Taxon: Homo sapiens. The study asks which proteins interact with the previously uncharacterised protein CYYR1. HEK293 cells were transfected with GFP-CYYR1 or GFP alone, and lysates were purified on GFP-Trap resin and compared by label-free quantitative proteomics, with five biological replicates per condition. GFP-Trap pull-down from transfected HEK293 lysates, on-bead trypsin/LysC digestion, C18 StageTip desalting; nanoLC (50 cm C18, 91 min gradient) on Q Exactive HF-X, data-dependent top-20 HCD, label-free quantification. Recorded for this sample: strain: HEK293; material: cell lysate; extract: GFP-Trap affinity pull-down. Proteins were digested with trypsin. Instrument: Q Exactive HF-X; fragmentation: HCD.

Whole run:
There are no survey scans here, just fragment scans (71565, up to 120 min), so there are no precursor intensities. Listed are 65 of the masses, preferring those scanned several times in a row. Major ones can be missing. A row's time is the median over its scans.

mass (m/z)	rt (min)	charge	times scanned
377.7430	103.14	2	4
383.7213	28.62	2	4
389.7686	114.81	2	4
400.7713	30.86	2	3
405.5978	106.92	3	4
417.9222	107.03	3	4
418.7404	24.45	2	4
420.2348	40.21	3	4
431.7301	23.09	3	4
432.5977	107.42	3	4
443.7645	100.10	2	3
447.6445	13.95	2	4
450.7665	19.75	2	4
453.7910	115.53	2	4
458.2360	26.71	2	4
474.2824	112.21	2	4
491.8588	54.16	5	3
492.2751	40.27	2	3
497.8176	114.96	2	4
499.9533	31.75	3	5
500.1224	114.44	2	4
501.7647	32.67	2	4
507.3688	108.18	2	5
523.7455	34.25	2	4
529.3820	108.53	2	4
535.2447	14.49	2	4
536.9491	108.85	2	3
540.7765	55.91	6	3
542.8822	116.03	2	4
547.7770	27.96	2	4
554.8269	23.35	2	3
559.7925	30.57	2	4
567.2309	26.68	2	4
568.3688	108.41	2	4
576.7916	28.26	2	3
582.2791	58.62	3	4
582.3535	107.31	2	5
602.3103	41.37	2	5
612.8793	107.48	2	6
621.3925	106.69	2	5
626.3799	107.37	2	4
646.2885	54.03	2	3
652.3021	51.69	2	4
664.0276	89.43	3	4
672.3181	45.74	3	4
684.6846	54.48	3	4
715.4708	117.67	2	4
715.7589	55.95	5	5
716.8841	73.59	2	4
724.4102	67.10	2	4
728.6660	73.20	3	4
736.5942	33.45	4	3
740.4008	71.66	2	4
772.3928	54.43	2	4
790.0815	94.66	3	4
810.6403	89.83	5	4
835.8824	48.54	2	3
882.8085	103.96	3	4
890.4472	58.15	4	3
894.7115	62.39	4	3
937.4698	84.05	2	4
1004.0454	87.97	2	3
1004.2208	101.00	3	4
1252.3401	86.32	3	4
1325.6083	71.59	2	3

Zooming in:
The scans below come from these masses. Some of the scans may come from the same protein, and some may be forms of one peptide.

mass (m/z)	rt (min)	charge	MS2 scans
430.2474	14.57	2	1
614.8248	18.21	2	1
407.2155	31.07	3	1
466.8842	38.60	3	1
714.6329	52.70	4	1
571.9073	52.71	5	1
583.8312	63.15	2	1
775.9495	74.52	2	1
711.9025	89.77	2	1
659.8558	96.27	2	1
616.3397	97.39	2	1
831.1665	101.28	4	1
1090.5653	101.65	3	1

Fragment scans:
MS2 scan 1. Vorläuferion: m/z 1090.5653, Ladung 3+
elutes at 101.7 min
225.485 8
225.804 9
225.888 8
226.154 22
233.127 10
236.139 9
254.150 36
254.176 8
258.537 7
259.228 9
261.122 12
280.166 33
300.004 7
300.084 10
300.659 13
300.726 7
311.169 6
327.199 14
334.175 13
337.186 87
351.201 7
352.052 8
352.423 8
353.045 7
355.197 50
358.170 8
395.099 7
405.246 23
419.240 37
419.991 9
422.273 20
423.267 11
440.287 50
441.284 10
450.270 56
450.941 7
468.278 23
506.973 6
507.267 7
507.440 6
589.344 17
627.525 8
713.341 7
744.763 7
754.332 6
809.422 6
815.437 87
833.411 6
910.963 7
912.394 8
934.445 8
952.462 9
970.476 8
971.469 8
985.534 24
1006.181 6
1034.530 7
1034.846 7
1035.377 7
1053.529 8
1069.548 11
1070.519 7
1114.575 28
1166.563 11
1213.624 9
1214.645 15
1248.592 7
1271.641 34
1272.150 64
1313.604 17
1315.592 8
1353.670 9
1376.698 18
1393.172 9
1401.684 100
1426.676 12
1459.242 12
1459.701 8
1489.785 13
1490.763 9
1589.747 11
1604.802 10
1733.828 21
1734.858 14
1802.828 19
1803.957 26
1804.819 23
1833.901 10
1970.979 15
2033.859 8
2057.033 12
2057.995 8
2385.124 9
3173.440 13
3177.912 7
Peak assignments: 419.240 = y3 +PFR; 589.344 = y5 +GI; 815.437 = y7 +PE; 985.534 = y9 +GL; 1114.575 = y10 +E; 1213.624 = y11 +V; 1376.698 = y12 +Y; 1489.785 = y13 +L; 1604.802 = y14 +D; 1733.828 = y15 +E; 1166.563 = y20++; 1271.641 = y22++ +PL; 1401.684 = y24++ +PY; 1006.181 = y26+++ +TI; 254.150 = b3 +GPV; 355.197 = b4 +T; 468.278 = b5 +I; 833.411 = b15++; 2057.033 = b18 +DLY; 1393.172 = y24-NH3++; 236.139 = b3-H2O; 337.186 = b4-H2O; 450.270 = b5-H2O; 1069.548 = b19-H2O++; 226.154 = a3; 327.199 = a4; 233.127 = internal PY-CO; 261.122 = internal PY; 358.170 = internal PYP; 1272.150 = y22++ iso1
Ranked matches:
* GPVTIPYPLFQSHVEDLYVEGLPEGIPFR (confidence 99%)
From: General transcription factor II-I (GTF2I, P78347)

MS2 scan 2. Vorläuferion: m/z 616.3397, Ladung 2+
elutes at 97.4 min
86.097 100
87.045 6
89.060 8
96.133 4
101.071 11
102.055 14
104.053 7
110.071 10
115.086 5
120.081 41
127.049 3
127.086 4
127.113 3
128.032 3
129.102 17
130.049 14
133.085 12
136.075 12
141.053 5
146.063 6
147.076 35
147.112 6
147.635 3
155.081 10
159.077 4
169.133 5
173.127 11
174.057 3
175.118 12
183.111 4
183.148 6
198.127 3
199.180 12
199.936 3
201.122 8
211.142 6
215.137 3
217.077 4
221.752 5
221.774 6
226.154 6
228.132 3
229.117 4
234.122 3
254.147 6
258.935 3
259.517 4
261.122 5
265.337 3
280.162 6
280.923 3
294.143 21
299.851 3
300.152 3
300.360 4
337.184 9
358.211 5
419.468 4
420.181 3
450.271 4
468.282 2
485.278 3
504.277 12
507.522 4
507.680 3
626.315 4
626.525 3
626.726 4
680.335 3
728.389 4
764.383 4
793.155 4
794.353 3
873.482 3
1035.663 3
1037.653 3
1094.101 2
Peak assignments: 147.076 = y1 +Q; 294.143 = y2 +F; 504.277 = y4 +PL; 764.383 = y6 +PY; 155.081 = b2 +GP; 254.147 = b3 +V; 468.282 = b5 +TI; 728.389 = b7 +PY; 130.049 = y1-NH3; 337.184 = b4-H2O; 450.271 = b5-H2O; 127.086 = a2; 226.154 = a3; 173.127 = internal VT-CO; 183.111 = internal VT-H2O; 183.148 = internal IP-CO; 201.122 = internal VT; 211.142 = internal IP; 215.137 = internal TI; 261.122 = internal PY; 358.211 = internal PLF; 86.097 = immonium L/I; 101.071 = immonium Q; 120.081 = immonium F; 136.075 = immonium Y
Ranked matches:
* GPVTIPYPLFQ (confidence 99%)
From: General transcription factor II-I (GTF2I, P78347)

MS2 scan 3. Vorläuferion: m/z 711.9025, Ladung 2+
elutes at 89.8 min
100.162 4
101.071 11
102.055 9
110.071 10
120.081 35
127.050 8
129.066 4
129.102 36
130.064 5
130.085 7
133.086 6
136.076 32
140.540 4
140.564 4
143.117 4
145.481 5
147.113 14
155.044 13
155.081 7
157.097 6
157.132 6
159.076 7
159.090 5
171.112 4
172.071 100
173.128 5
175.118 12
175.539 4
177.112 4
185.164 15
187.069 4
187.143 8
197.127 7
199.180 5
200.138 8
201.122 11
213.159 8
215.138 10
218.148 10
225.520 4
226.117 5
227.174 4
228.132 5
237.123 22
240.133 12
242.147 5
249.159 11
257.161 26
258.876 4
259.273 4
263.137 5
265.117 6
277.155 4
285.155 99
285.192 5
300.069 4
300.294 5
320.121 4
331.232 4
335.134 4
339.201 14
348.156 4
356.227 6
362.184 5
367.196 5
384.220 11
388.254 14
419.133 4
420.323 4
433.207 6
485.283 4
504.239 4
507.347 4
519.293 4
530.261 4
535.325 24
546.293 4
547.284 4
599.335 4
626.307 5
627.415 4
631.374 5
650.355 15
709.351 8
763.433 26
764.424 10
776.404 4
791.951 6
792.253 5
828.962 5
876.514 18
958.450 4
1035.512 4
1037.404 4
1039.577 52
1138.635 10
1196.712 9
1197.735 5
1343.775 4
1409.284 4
Peak assignments: 147.113 = y1 +K; 218.148 = y2 +A; 331.232 = y3 +L; 388.254 = y4 +G; 535.325 = y5 +F; 650.355 = y6 +D; 763.433 = y7 +I; 876.514 = y8 +I; 1039.577 = y9 +Y; 1138.635 = y10 +V; 172.071 = b2 +GN; 285.155 = b3 +L; 384.220 = b4 +V; 547.284 = b5 +Y; 129.102 = y1-H2O; 130.085 = y1-NH3; 200.138 = y2-H2O; 201.122 = y2-NH3; 155.044 = b2-NH3; 367.196 = b4-NH3; 530.261 = b5-NH3; 257.161 = a3; 356.227 = a4; 519.293 = a5; 143.117 = internal GL-CO; 171.112 = internal GL; 185.164 = internal LV-CO; 199.180 = internal II-CO; 213.159 = internal LV; 227.174 = internal II; 228.132 = internal NL; 242.147 = internal GLA; 249.159 = internal YI-CO; 263.137 = internal VY; 277.155 = internal YI; 320.121 = internal DFG; 433.207 = internal IDFG; 120.081 = immonium F; 136.076 = immonium Y
Ranked matches:
* GNLVYIIDFGLAK (confidence 99%)
From: Casein kinase I isoform epsilon (CSNK1E, P49674) (or a close relative)

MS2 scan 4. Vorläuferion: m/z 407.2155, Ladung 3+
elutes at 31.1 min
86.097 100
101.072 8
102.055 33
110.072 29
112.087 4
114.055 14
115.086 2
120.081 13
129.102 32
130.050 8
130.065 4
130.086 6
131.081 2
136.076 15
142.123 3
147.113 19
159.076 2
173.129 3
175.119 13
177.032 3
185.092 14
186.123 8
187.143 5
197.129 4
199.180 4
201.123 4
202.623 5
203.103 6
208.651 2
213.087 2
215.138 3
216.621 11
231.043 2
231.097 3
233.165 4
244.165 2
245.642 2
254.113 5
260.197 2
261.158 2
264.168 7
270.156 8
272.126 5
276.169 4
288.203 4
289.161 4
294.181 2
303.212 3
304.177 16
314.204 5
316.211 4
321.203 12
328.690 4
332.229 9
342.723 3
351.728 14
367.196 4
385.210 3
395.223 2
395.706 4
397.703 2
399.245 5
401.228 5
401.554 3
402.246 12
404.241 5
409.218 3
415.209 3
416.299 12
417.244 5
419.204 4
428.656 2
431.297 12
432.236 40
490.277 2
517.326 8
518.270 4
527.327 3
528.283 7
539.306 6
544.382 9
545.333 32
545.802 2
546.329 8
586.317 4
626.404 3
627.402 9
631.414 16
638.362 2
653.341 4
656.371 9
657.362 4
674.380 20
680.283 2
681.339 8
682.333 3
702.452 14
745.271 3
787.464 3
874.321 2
Peak assignments: 175.119 = y1 +R; 289.161 = y2 +N; 402.246 = y3 +L; 539.306 = y4 +H; 270.156 = y4++; 304.177 = b2 +FR; 419.204 = b3 +D; 518.270 = b4 +V; 681.339 = b5 +Y; 490.277 = a4; 653.341 = a5; 86.097 = immonium L/I; 110.072 = immonium H; 112.087 = immonium R-NH3; 120.081 = immonium F; 136.076 = immonium Y
Ranked matches:
* FRDVYHLNR (confidence 90%)
From: Myc-associated zinc finger protein (MAZ, P56270) (or a close relative)

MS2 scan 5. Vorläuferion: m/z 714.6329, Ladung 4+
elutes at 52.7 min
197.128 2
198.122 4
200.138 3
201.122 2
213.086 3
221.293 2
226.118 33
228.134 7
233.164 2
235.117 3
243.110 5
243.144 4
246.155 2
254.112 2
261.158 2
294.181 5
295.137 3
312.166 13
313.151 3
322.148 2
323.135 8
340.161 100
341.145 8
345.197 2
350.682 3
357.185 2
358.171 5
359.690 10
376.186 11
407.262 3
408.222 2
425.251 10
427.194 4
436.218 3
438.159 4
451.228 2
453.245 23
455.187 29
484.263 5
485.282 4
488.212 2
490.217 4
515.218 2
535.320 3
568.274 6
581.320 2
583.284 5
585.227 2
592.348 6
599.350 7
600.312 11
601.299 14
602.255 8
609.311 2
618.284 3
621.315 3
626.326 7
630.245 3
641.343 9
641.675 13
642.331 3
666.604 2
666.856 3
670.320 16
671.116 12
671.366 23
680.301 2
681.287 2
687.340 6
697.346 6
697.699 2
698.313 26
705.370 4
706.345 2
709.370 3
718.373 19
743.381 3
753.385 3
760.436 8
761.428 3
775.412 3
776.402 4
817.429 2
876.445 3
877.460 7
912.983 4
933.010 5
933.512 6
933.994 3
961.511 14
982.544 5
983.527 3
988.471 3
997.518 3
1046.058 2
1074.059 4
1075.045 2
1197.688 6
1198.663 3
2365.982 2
Peak assignments: 246.155 = y2 +AR; 484.263 = y4 +TH; 621.315 = y5 +H; 718.373 = y6 +P; 359.690 = y6++; 817.429 = y7 +V; 1197.688 = y11; 599.350 = y11++; 775.412 = y14++ +SQH; 877.460 = y16++ +GF; 912.983 = y17++ +A; 961.511 = y18++ +P; 641.343 = y18+++; 1074.059 = y21++ +GPA; 671.116 = y26++++; 581.320 = b6; 350.682 = y6-H2O++; 254.112 = b3-H2O; 641.675 = y18+++ iso1; 671.366 = y26++++ iso1
Ranked matches:
* SSPPVLQGPAPAGFSQHPGLLVPHTHAR (confidence 90%)
From: Protein transport protein Sec16A (SEC16A, O15027)

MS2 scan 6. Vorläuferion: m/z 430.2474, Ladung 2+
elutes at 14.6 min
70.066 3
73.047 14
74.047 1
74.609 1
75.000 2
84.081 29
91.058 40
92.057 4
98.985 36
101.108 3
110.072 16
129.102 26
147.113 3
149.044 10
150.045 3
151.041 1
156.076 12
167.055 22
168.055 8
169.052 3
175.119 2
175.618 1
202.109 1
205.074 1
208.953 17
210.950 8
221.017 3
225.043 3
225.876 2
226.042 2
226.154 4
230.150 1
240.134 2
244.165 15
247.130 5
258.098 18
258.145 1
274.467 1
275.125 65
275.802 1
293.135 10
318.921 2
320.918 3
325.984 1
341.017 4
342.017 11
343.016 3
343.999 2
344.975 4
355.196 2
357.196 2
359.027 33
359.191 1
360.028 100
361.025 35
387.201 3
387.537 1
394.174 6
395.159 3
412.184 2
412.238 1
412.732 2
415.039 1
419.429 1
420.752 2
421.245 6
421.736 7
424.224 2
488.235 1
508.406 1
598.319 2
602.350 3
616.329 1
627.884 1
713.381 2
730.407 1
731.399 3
Peak assignments: 147.113 = y1 +K; 244.165 = y2 +P; 602.350 = y5 +TKE; 731.399 = y6 +E; 258.145 = b2 +KE; 359.191 = b3 +T; 616.329 = b5 +KE; 713.381 = b6 +P; 357.196 = b6++; 129.102 = y1-H2O; 226.154 = y2-H2O; 355.196 = y3-H2O; 240.134 = b2-H2O; 598.319 = b5-H2O; 101.108 = a1; 230.150 = a2; 421.245 = precursor-H2O++; 421.736 = precursor-NH3++; 70.066 = immonium P; 84.081 = immonium K-NH3
Ranked matches:
* KETKEPK (confidence 90%)
From: Protein transport protein Sec16A (SEC16A, O15027)

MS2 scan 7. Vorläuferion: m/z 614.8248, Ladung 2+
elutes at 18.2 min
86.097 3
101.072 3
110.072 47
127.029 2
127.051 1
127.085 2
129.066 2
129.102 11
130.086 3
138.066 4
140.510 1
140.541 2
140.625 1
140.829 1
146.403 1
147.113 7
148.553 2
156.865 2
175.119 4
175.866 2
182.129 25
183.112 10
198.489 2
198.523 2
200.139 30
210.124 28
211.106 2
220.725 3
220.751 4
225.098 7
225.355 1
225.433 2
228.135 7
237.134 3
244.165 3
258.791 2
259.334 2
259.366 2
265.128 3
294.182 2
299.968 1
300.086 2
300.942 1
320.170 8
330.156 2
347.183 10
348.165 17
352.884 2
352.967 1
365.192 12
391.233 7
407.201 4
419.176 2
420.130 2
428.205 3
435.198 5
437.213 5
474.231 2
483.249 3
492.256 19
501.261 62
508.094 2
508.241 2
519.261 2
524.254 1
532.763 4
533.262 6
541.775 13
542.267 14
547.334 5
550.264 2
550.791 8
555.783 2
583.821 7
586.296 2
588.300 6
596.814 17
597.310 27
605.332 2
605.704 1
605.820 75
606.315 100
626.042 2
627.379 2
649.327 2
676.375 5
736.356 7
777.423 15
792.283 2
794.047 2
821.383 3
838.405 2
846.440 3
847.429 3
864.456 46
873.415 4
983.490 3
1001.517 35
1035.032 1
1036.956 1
Peak assignments: 147.113 = y1 +K; 294.182 = y2 +F; 391.233 = y3 +P; 547.334 = y4 +R; 676.375 = y5 +E; 777.423 = y6 +T; 864.456 = y7 +S; 1001.517 = y8 +H; 501.261 = y8++; 550.791 = y9++ +V; 228.135 = b2 +QV; 365.192 = b3 +H; 541.775 = b9++; 129.102 = y1-H2O; 130.086 = y1-NH3; 846.440 = y7-H2O; 847.429 = y7-NH3; 492.256 = y8-H2O++; 210.124 = b2-H2O; 211.106 = b2-NH3; 347.183 = b3-H2O; 348.165 = b3-NH3; 435.198 = b4-NH3; 821.383 = b7-NH3; 532.763 = b9-H2O++; 533.262 = b9-NH3++; 101.072 = a1; 200.139 = a2; 605.820 = precursor-H2O++; 606.315 = precursor-NH3++; 225.098 = internal HS; 237.134 = internal VH; 474.231 = internal STER; 110.072 = immonium H
Ranked matches:
* QVHSTERPFK (confidence 99%)
From: Myc-associated zinc finger protein (MAZ, P56270)

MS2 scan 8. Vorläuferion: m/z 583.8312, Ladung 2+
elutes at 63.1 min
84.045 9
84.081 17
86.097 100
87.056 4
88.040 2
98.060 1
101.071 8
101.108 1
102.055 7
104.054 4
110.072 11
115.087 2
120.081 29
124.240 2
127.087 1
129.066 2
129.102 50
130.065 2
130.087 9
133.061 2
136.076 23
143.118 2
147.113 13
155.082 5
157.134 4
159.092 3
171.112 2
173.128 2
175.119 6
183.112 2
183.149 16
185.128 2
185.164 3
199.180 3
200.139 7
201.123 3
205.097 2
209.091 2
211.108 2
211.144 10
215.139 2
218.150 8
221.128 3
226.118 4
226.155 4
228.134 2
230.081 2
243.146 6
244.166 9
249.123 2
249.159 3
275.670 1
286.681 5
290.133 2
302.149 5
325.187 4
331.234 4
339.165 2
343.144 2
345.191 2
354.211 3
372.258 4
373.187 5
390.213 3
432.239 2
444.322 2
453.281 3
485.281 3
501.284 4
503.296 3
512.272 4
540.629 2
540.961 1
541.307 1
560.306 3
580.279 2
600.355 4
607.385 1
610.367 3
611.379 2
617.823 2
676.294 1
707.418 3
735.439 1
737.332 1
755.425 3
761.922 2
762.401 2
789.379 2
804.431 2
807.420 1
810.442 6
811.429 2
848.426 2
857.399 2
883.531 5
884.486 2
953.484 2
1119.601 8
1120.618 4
Peak assignments: -
Ranked matches: not identified
Several fragments fit a peptide of similar m/z: IPLNKFPGFAKPGTEQYLLAK [z=4] - 147.113 = y1; 211.144 = b2; 218.150 = y2; 331.234 = y3; 444.322 = y4; 607.385 = y5; 735.439 = y6; 1119.601 = y10

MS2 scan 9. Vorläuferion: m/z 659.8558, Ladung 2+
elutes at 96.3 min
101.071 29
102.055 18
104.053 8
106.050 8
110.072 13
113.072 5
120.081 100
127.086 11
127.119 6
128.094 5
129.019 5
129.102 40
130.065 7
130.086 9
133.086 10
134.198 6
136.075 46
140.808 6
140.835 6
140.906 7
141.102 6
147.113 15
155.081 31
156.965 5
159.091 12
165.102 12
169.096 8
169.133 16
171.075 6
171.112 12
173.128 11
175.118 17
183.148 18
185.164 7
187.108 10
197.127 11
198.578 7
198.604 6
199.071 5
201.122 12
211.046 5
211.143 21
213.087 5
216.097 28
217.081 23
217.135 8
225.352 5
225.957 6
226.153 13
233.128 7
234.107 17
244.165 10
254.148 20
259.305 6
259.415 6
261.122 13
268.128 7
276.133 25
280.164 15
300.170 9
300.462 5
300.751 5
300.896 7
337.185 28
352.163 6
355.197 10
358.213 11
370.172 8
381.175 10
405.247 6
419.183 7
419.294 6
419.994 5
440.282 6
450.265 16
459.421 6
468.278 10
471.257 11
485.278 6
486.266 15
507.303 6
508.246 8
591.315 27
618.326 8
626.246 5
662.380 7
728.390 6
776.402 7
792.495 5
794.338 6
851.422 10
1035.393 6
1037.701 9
Compared with scan 2, this peptide measures about 87.03 Da heavier. The peaks in common include that scan's b2, b3, b5 and b7. Shifted by that mass: that scan's y1 to 234.107 (y2 here), y2 to 381.175 (y3 here), y4 to 591.315 (y5 here), y6 to 851.422 (y7 here).
Peak assignments: 106.050 = y1 +S; 234.107 = y2 +Q; 381.175 = y3 +F; 591.315 = y5 +PL; 851.422 = y7 +PY; 155.081 = b2 +GP; 254.148 = b3 +V; 355.197 = b4 +T; 468.278 = b5 +I; 728.390 = b7 +PY; 216.097 = y2-H2O; 217.081 = y2-NH3; 337.185 = b4-H2O; 450.265 = b5-H2O; 127.086 = a2; 226.153 = a3; 440.282 = a5; 358.213 = internal PLF; 471.257 = internal IPYP; 486.266 = internal PLFQ; 618.326 = internal PYPLF; 101.071 = immonium Q; 120.081 = immonium F; 136.075 = immonium Y
Ranked matches:
* GPVTIPYPLFQS (confidence 99%)
From: General transcription factor II-I (GTF2I, P78347)

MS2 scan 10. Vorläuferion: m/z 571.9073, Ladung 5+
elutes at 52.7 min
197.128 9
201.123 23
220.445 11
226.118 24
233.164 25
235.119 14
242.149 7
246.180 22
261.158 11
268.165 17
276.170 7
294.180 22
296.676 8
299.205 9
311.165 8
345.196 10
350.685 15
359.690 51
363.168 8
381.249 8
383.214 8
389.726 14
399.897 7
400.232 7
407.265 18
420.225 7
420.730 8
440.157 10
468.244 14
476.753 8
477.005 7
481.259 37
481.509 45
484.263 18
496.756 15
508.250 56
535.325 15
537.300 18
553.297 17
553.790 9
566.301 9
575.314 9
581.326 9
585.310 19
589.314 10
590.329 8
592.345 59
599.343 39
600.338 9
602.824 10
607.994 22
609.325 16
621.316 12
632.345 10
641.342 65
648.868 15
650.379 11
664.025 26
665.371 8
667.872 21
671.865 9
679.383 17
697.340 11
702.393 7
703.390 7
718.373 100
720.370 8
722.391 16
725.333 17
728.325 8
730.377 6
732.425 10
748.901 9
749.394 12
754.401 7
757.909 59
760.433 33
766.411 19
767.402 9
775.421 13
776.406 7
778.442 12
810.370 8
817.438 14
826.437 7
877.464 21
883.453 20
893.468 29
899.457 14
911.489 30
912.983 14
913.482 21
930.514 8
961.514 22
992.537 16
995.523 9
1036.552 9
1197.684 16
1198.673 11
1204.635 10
The same neutral mass as scan 5, in a different charge state and at about the same time. Recurring here: scan 5's y7, y11, y11++, y14++, y16++, y17++, y18++ and y18+++.
Peak assignments: 383.214 = y3 +HAR; 484.263 = y4 +T; 621.316 = y5 +H; 311.165 = y5++; 718.373 = y6 +P; 359.690 = y6++; 817.438 = y7 +V; 930.514 = y8 +L; 1197.684 = y11 +PGL; 599.343 = y11++; 399.897 = y11+++; 667.872 = y12++ +H; 775.421 = y14++ +SQ; 566.301 = y15+++ +F; 877.464 = y16++ +G; 585.310 = y16+++; 912.983 = y17++ +A; 961.514 = y18++ +P; 641.342 = y18+++; 468.244 = b5; 581.326 = b6 +L; 766.411 = b8 +QG; 350.685 = y6-H2O++; 913.482 = y8-NH3; 590.329 = y11-H2O++; 1036.552 = y20-H2O++; 749.394 = b8-NH3; 226.118 = internal GPA; 268.165 = internal PGL; 294.180 = internal PPV; 363.168 = internal FSQ; 381.249 = internal PGLL; 407.265 = internal PPVL; 535.325 = internal PPVLQ; 592.345 = internal PPVLQG; 400.232 = y11+++ iso1
Ranked matches:
* SSPPVLQGPAPAGFSQHPGLLVPHTHAR (confidence 99%)
From: Protein transport protein Sec16A (SEC16A, O15027)
Further peaks fit a co-eluting peptide: IGKPAPDFKATAVVDGAFKEVK [z=4] - 246.180 = y2; 299.205 = b3; 778.442 = y7; 893.468 = y8; 992.537 = y9

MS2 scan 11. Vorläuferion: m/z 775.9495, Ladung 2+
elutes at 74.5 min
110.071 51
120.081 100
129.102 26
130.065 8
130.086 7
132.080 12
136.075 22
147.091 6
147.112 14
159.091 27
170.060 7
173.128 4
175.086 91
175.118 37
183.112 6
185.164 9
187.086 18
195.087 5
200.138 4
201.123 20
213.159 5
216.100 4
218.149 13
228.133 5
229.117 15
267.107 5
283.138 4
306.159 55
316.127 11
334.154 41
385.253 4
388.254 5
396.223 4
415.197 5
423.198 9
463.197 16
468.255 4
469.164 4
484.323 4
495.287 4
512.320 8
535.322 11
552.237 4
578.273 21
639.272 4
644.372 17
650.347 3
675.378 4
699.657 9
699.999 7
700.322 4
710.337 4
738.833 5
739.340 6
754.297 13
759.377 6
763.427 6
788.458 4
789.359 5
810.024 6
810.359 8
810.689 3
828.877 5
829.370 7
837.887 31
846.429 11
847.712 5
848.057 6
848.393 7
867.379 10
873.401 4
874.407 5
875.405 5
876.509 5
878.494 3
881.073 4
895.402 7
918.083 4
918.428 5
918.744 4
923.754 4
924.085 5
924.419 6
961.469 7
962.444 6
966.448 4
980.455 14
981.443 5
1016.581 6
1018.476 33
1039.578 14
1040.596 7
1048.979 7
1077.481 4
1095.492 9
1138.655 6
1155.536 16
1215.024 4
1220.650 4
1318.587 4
Against scan 3, this peptide measures about 128.09 Da heavier. Shared peaks include scan 3's y2, y4, y5, y6, y7, y8, y9 and y10. Shifted by that mass: that scan's b4 to 512.320 (b5 here), b5 to 675.378 (b6 here).
Peak assignments: 147.112 = y1 +K; 218.149 = y2 +A; 388.254 = y4 +GL; 535.322 = y5 +F; 650.347 = y6 +D; 763.427 = y7 +I; 876.509 = y8 +I; 1039.578 = y9 +Y; 1138.655 = y10 +V; 512.320 = b5; 675.378 = b6 +Y; 788.458 = b7 +I; 1016.581 = b9 +ID; 1220.650 = b11 +FG; 129.102 = y1-H2O; 130.086 = y1-NH3; 200.138 = y2-H2O; 201.123 = y2-NH3; 283.138 = b3-NH3; 396.223 = b4-NH3; 495.287 = b5-NH3; 484.323 = a5; 120.081 = immonium F; 136.075 = immonium Y
Ranked matches:
* KGNLVYIIDFGLAK (confidence 99%)
From: Casein kinase I isoform epsilon (CSNK1E, P49674) (or a close relative)
Further peaks fit a co-eluting peptide: FWEVISDEHGIDPTGTYHGDSDLQLDR [z=4] - 175.118 = y1; 334.154 = b2; 463.197 = b3; 644.372 = y5; 846.429 = y7; 1018.476 = y9; 1155.536 = y10

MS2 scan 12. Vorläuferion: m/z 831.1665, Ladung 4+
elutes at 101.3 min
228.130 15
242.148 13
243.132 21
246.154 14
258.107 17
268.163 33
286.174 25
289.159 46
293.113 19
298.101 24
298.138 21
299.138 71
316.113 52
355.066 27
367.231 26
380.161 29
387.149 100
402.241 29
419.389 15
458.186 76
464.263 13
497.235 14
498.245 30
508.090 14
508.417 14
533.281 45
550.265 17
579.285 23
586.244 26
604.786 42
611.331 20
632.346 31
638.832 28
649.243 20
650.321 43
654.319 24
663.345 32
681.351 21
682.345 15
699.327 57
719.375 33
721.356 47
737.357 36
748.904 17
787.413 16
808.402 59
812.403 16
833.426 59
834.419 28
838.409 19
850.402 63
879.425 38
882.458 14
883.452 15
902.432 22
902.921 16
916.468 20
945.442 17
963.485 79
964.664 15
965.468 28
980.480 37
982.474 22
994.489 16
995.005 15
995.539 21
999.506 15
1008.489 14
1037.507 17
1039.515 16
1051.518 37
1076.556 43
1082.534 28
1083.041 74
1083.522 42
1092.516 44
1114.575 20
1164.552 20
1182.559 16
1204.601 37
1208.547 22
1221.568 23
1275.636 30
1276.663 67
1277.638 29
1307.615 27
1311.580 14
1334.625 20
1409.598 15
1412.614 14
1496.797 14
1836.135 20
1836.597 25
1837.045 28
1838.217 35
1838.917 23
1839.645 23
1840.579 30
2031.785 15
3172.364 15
Peak assignments: 289.159 = y3 +GGR; 402.241 = y4 +L; 533.281 = y5 +M; 632.346 = y6 +V; 719.375 = y7 +S; 833.426 = y8 +N; 1092.516 = y10 +QM; 1221.568 = y11 +E; 1334.625 = y12 +L; 787.413 = b7; 916.468 = b8 +E; 1208.547 = b10 +YE; 604.786 = b10++; 1307.615 = b11 +V; 654.319 = b11++; 838.409 = b15++; 902.432 = b16++ +Q; 994.489 = b18++ +LA
Ranked matches:
* HKGFAFVEYEVPEAAQLALEQMNSVMLGGR (confidence 99%)
From: Poly(U)-binding-splicing factor PUF60 (PUF60, Q9UHX1)

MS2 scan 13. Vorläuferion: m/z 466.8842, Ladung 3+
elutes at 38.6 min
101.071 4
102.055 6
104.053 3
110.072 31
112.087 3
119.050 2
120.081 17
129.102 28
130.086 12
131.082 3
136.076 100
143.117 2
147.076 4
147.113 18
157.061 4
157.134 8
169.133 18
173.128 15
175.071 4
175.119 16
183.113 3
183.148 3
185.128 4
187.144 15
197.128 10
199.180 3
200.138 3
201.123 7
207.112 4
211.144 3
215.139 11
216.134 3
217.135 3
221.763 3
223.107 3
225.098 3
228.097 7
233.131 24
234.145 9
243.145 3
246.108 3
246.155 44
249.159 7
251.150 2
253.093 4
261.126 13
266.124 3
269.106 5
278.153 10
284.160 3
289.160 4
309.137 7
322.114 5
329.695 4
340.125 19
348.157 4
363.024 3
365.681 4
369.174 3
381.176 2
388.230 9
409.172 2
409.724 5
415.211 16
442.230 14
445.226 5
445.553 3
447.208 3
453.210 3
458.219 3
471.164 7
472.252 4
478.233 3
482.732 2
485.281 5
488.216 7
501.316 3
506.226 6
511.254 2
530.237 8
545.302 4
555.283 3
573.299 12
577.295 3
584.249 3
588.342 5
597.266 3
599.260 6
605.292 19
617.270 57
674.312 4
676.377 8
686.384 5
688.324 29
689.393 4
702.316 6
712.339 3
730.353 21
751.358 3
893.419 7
Peak assignments: 147.113 = y1 +K; 278.153 = y2 +M; 415.211 = y3 +H; 530.237 = y4 +D; 617.270 = y5 +S; 309.137 = y5++; 730.353 = y6 +I; 365.681 = y6++; 893.419 = y7 +Y; 447.208 = y7++; 482.732 = y8++ +A; 261.126 = b2 +M[Oxidation]L; 348.157 = b3 +S; 506.226 = b5 +SA; 129.102 = y1-H2O; 130.086 = y1-NH3; 599.260 = y5-H2O; 712.339 = y6-H2O; 197.128 = b2-CH4SO; 284.160 = b3-CH4SO; 442.230 = b5-CH4SO; 488.216 = b5-H2O; 605.292 = b6-CH4SO; 233.131 = a2; 478.233 = a5; 445.553 = precursor-CH4SO+++; 147.076 = internal SS-CO; 157.061 = internal SS-H2O; 173.128 = internal LS-CO; 175.071 = internal SS; 183.113 = internal LS-H2O; 201.123 = internal LS; 225.098 = internal DH-CO; 228.097 = internal SSA-H2O; 246.108 = internal SSA; 253.093 = internal DH; 269.106 = internal HM; 322.114 = internal SDH-H2O; 340.125 = internal SDH; 409.172 = internal SSAY; 453.210 = internal ISDH; 471.164 = internal SDHM; 104.053 = immonium M; 110.072 = immonium H; 136.076 = immonium Y
Ranked matches:
* M[Oxidation]LSSAYISDHMK (confidence 99%)
From: Myc-associated zinc finger protein (MAZ, P56270)

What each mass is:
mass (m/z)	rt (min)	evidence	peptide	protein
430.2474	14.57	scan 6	KETKEPK	SEC16A
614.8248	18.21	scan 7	QVHSTERPFK	MAZ
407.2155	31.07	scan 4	FRDVYHLNR	MAZ (or a close relative)
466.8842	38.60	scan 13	M[Oxidation]LSSAYISDHMK	MAZ
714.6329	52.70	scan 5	SSPPVLQGPAPAGFSQHPGLLVPHTHAR	SEC16A
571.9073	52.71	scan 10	SSPPVLQGPAPAGFSQHPGLLVPHTHAR	SEC16A
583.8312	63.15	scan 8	unlabelled	-
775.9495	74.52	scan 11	KGNLVYIIDFGLAK	CSNK1E (or a close relative)
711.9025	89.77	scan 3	GNLVYIIDFGLAK	CSNK1E (or a close relative)
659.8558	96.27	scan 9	GPVTIPYPLFQS	GTF2I
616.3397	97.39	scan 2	GPVTIPYPLFQ	GTF2I
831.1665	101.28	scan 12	HKGFAFVEYEVPEAAQLALEQMNSVMLGGR	PUF60
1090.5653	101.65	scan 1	GPVTIPYPLFQSHVEDLYVEGLPEGIPFR	GTF2I

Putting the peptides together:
- Scans 1, 2 and 9: 3 peptides of General transcription factor II-I (GTF2I, P78347). These scans cover residues 381-409 of its 998 residues.
- Scans 3 and 11: 2 peptides of Casein kinase I isoform epsilon (CSNK1E, P49674). These scans cover residues 141-154 of its 416 residues. Each could also come from a close relative.
- Scans 4, 7 and 13: 3 peptides of Myc-associated zinc finger protein (MAZ, P56270). These scans cover residues 288-296, 358-367 and 400-411 of its 477 residues. 1 of the peptides could also come from a close relative.
- Scans 5, 6 and 10: 2 peptides of Protein transport protein Sec16A (SEC16A, O15027). These scans cover residues 73-100 and 2097-2103 of its 2357 residues.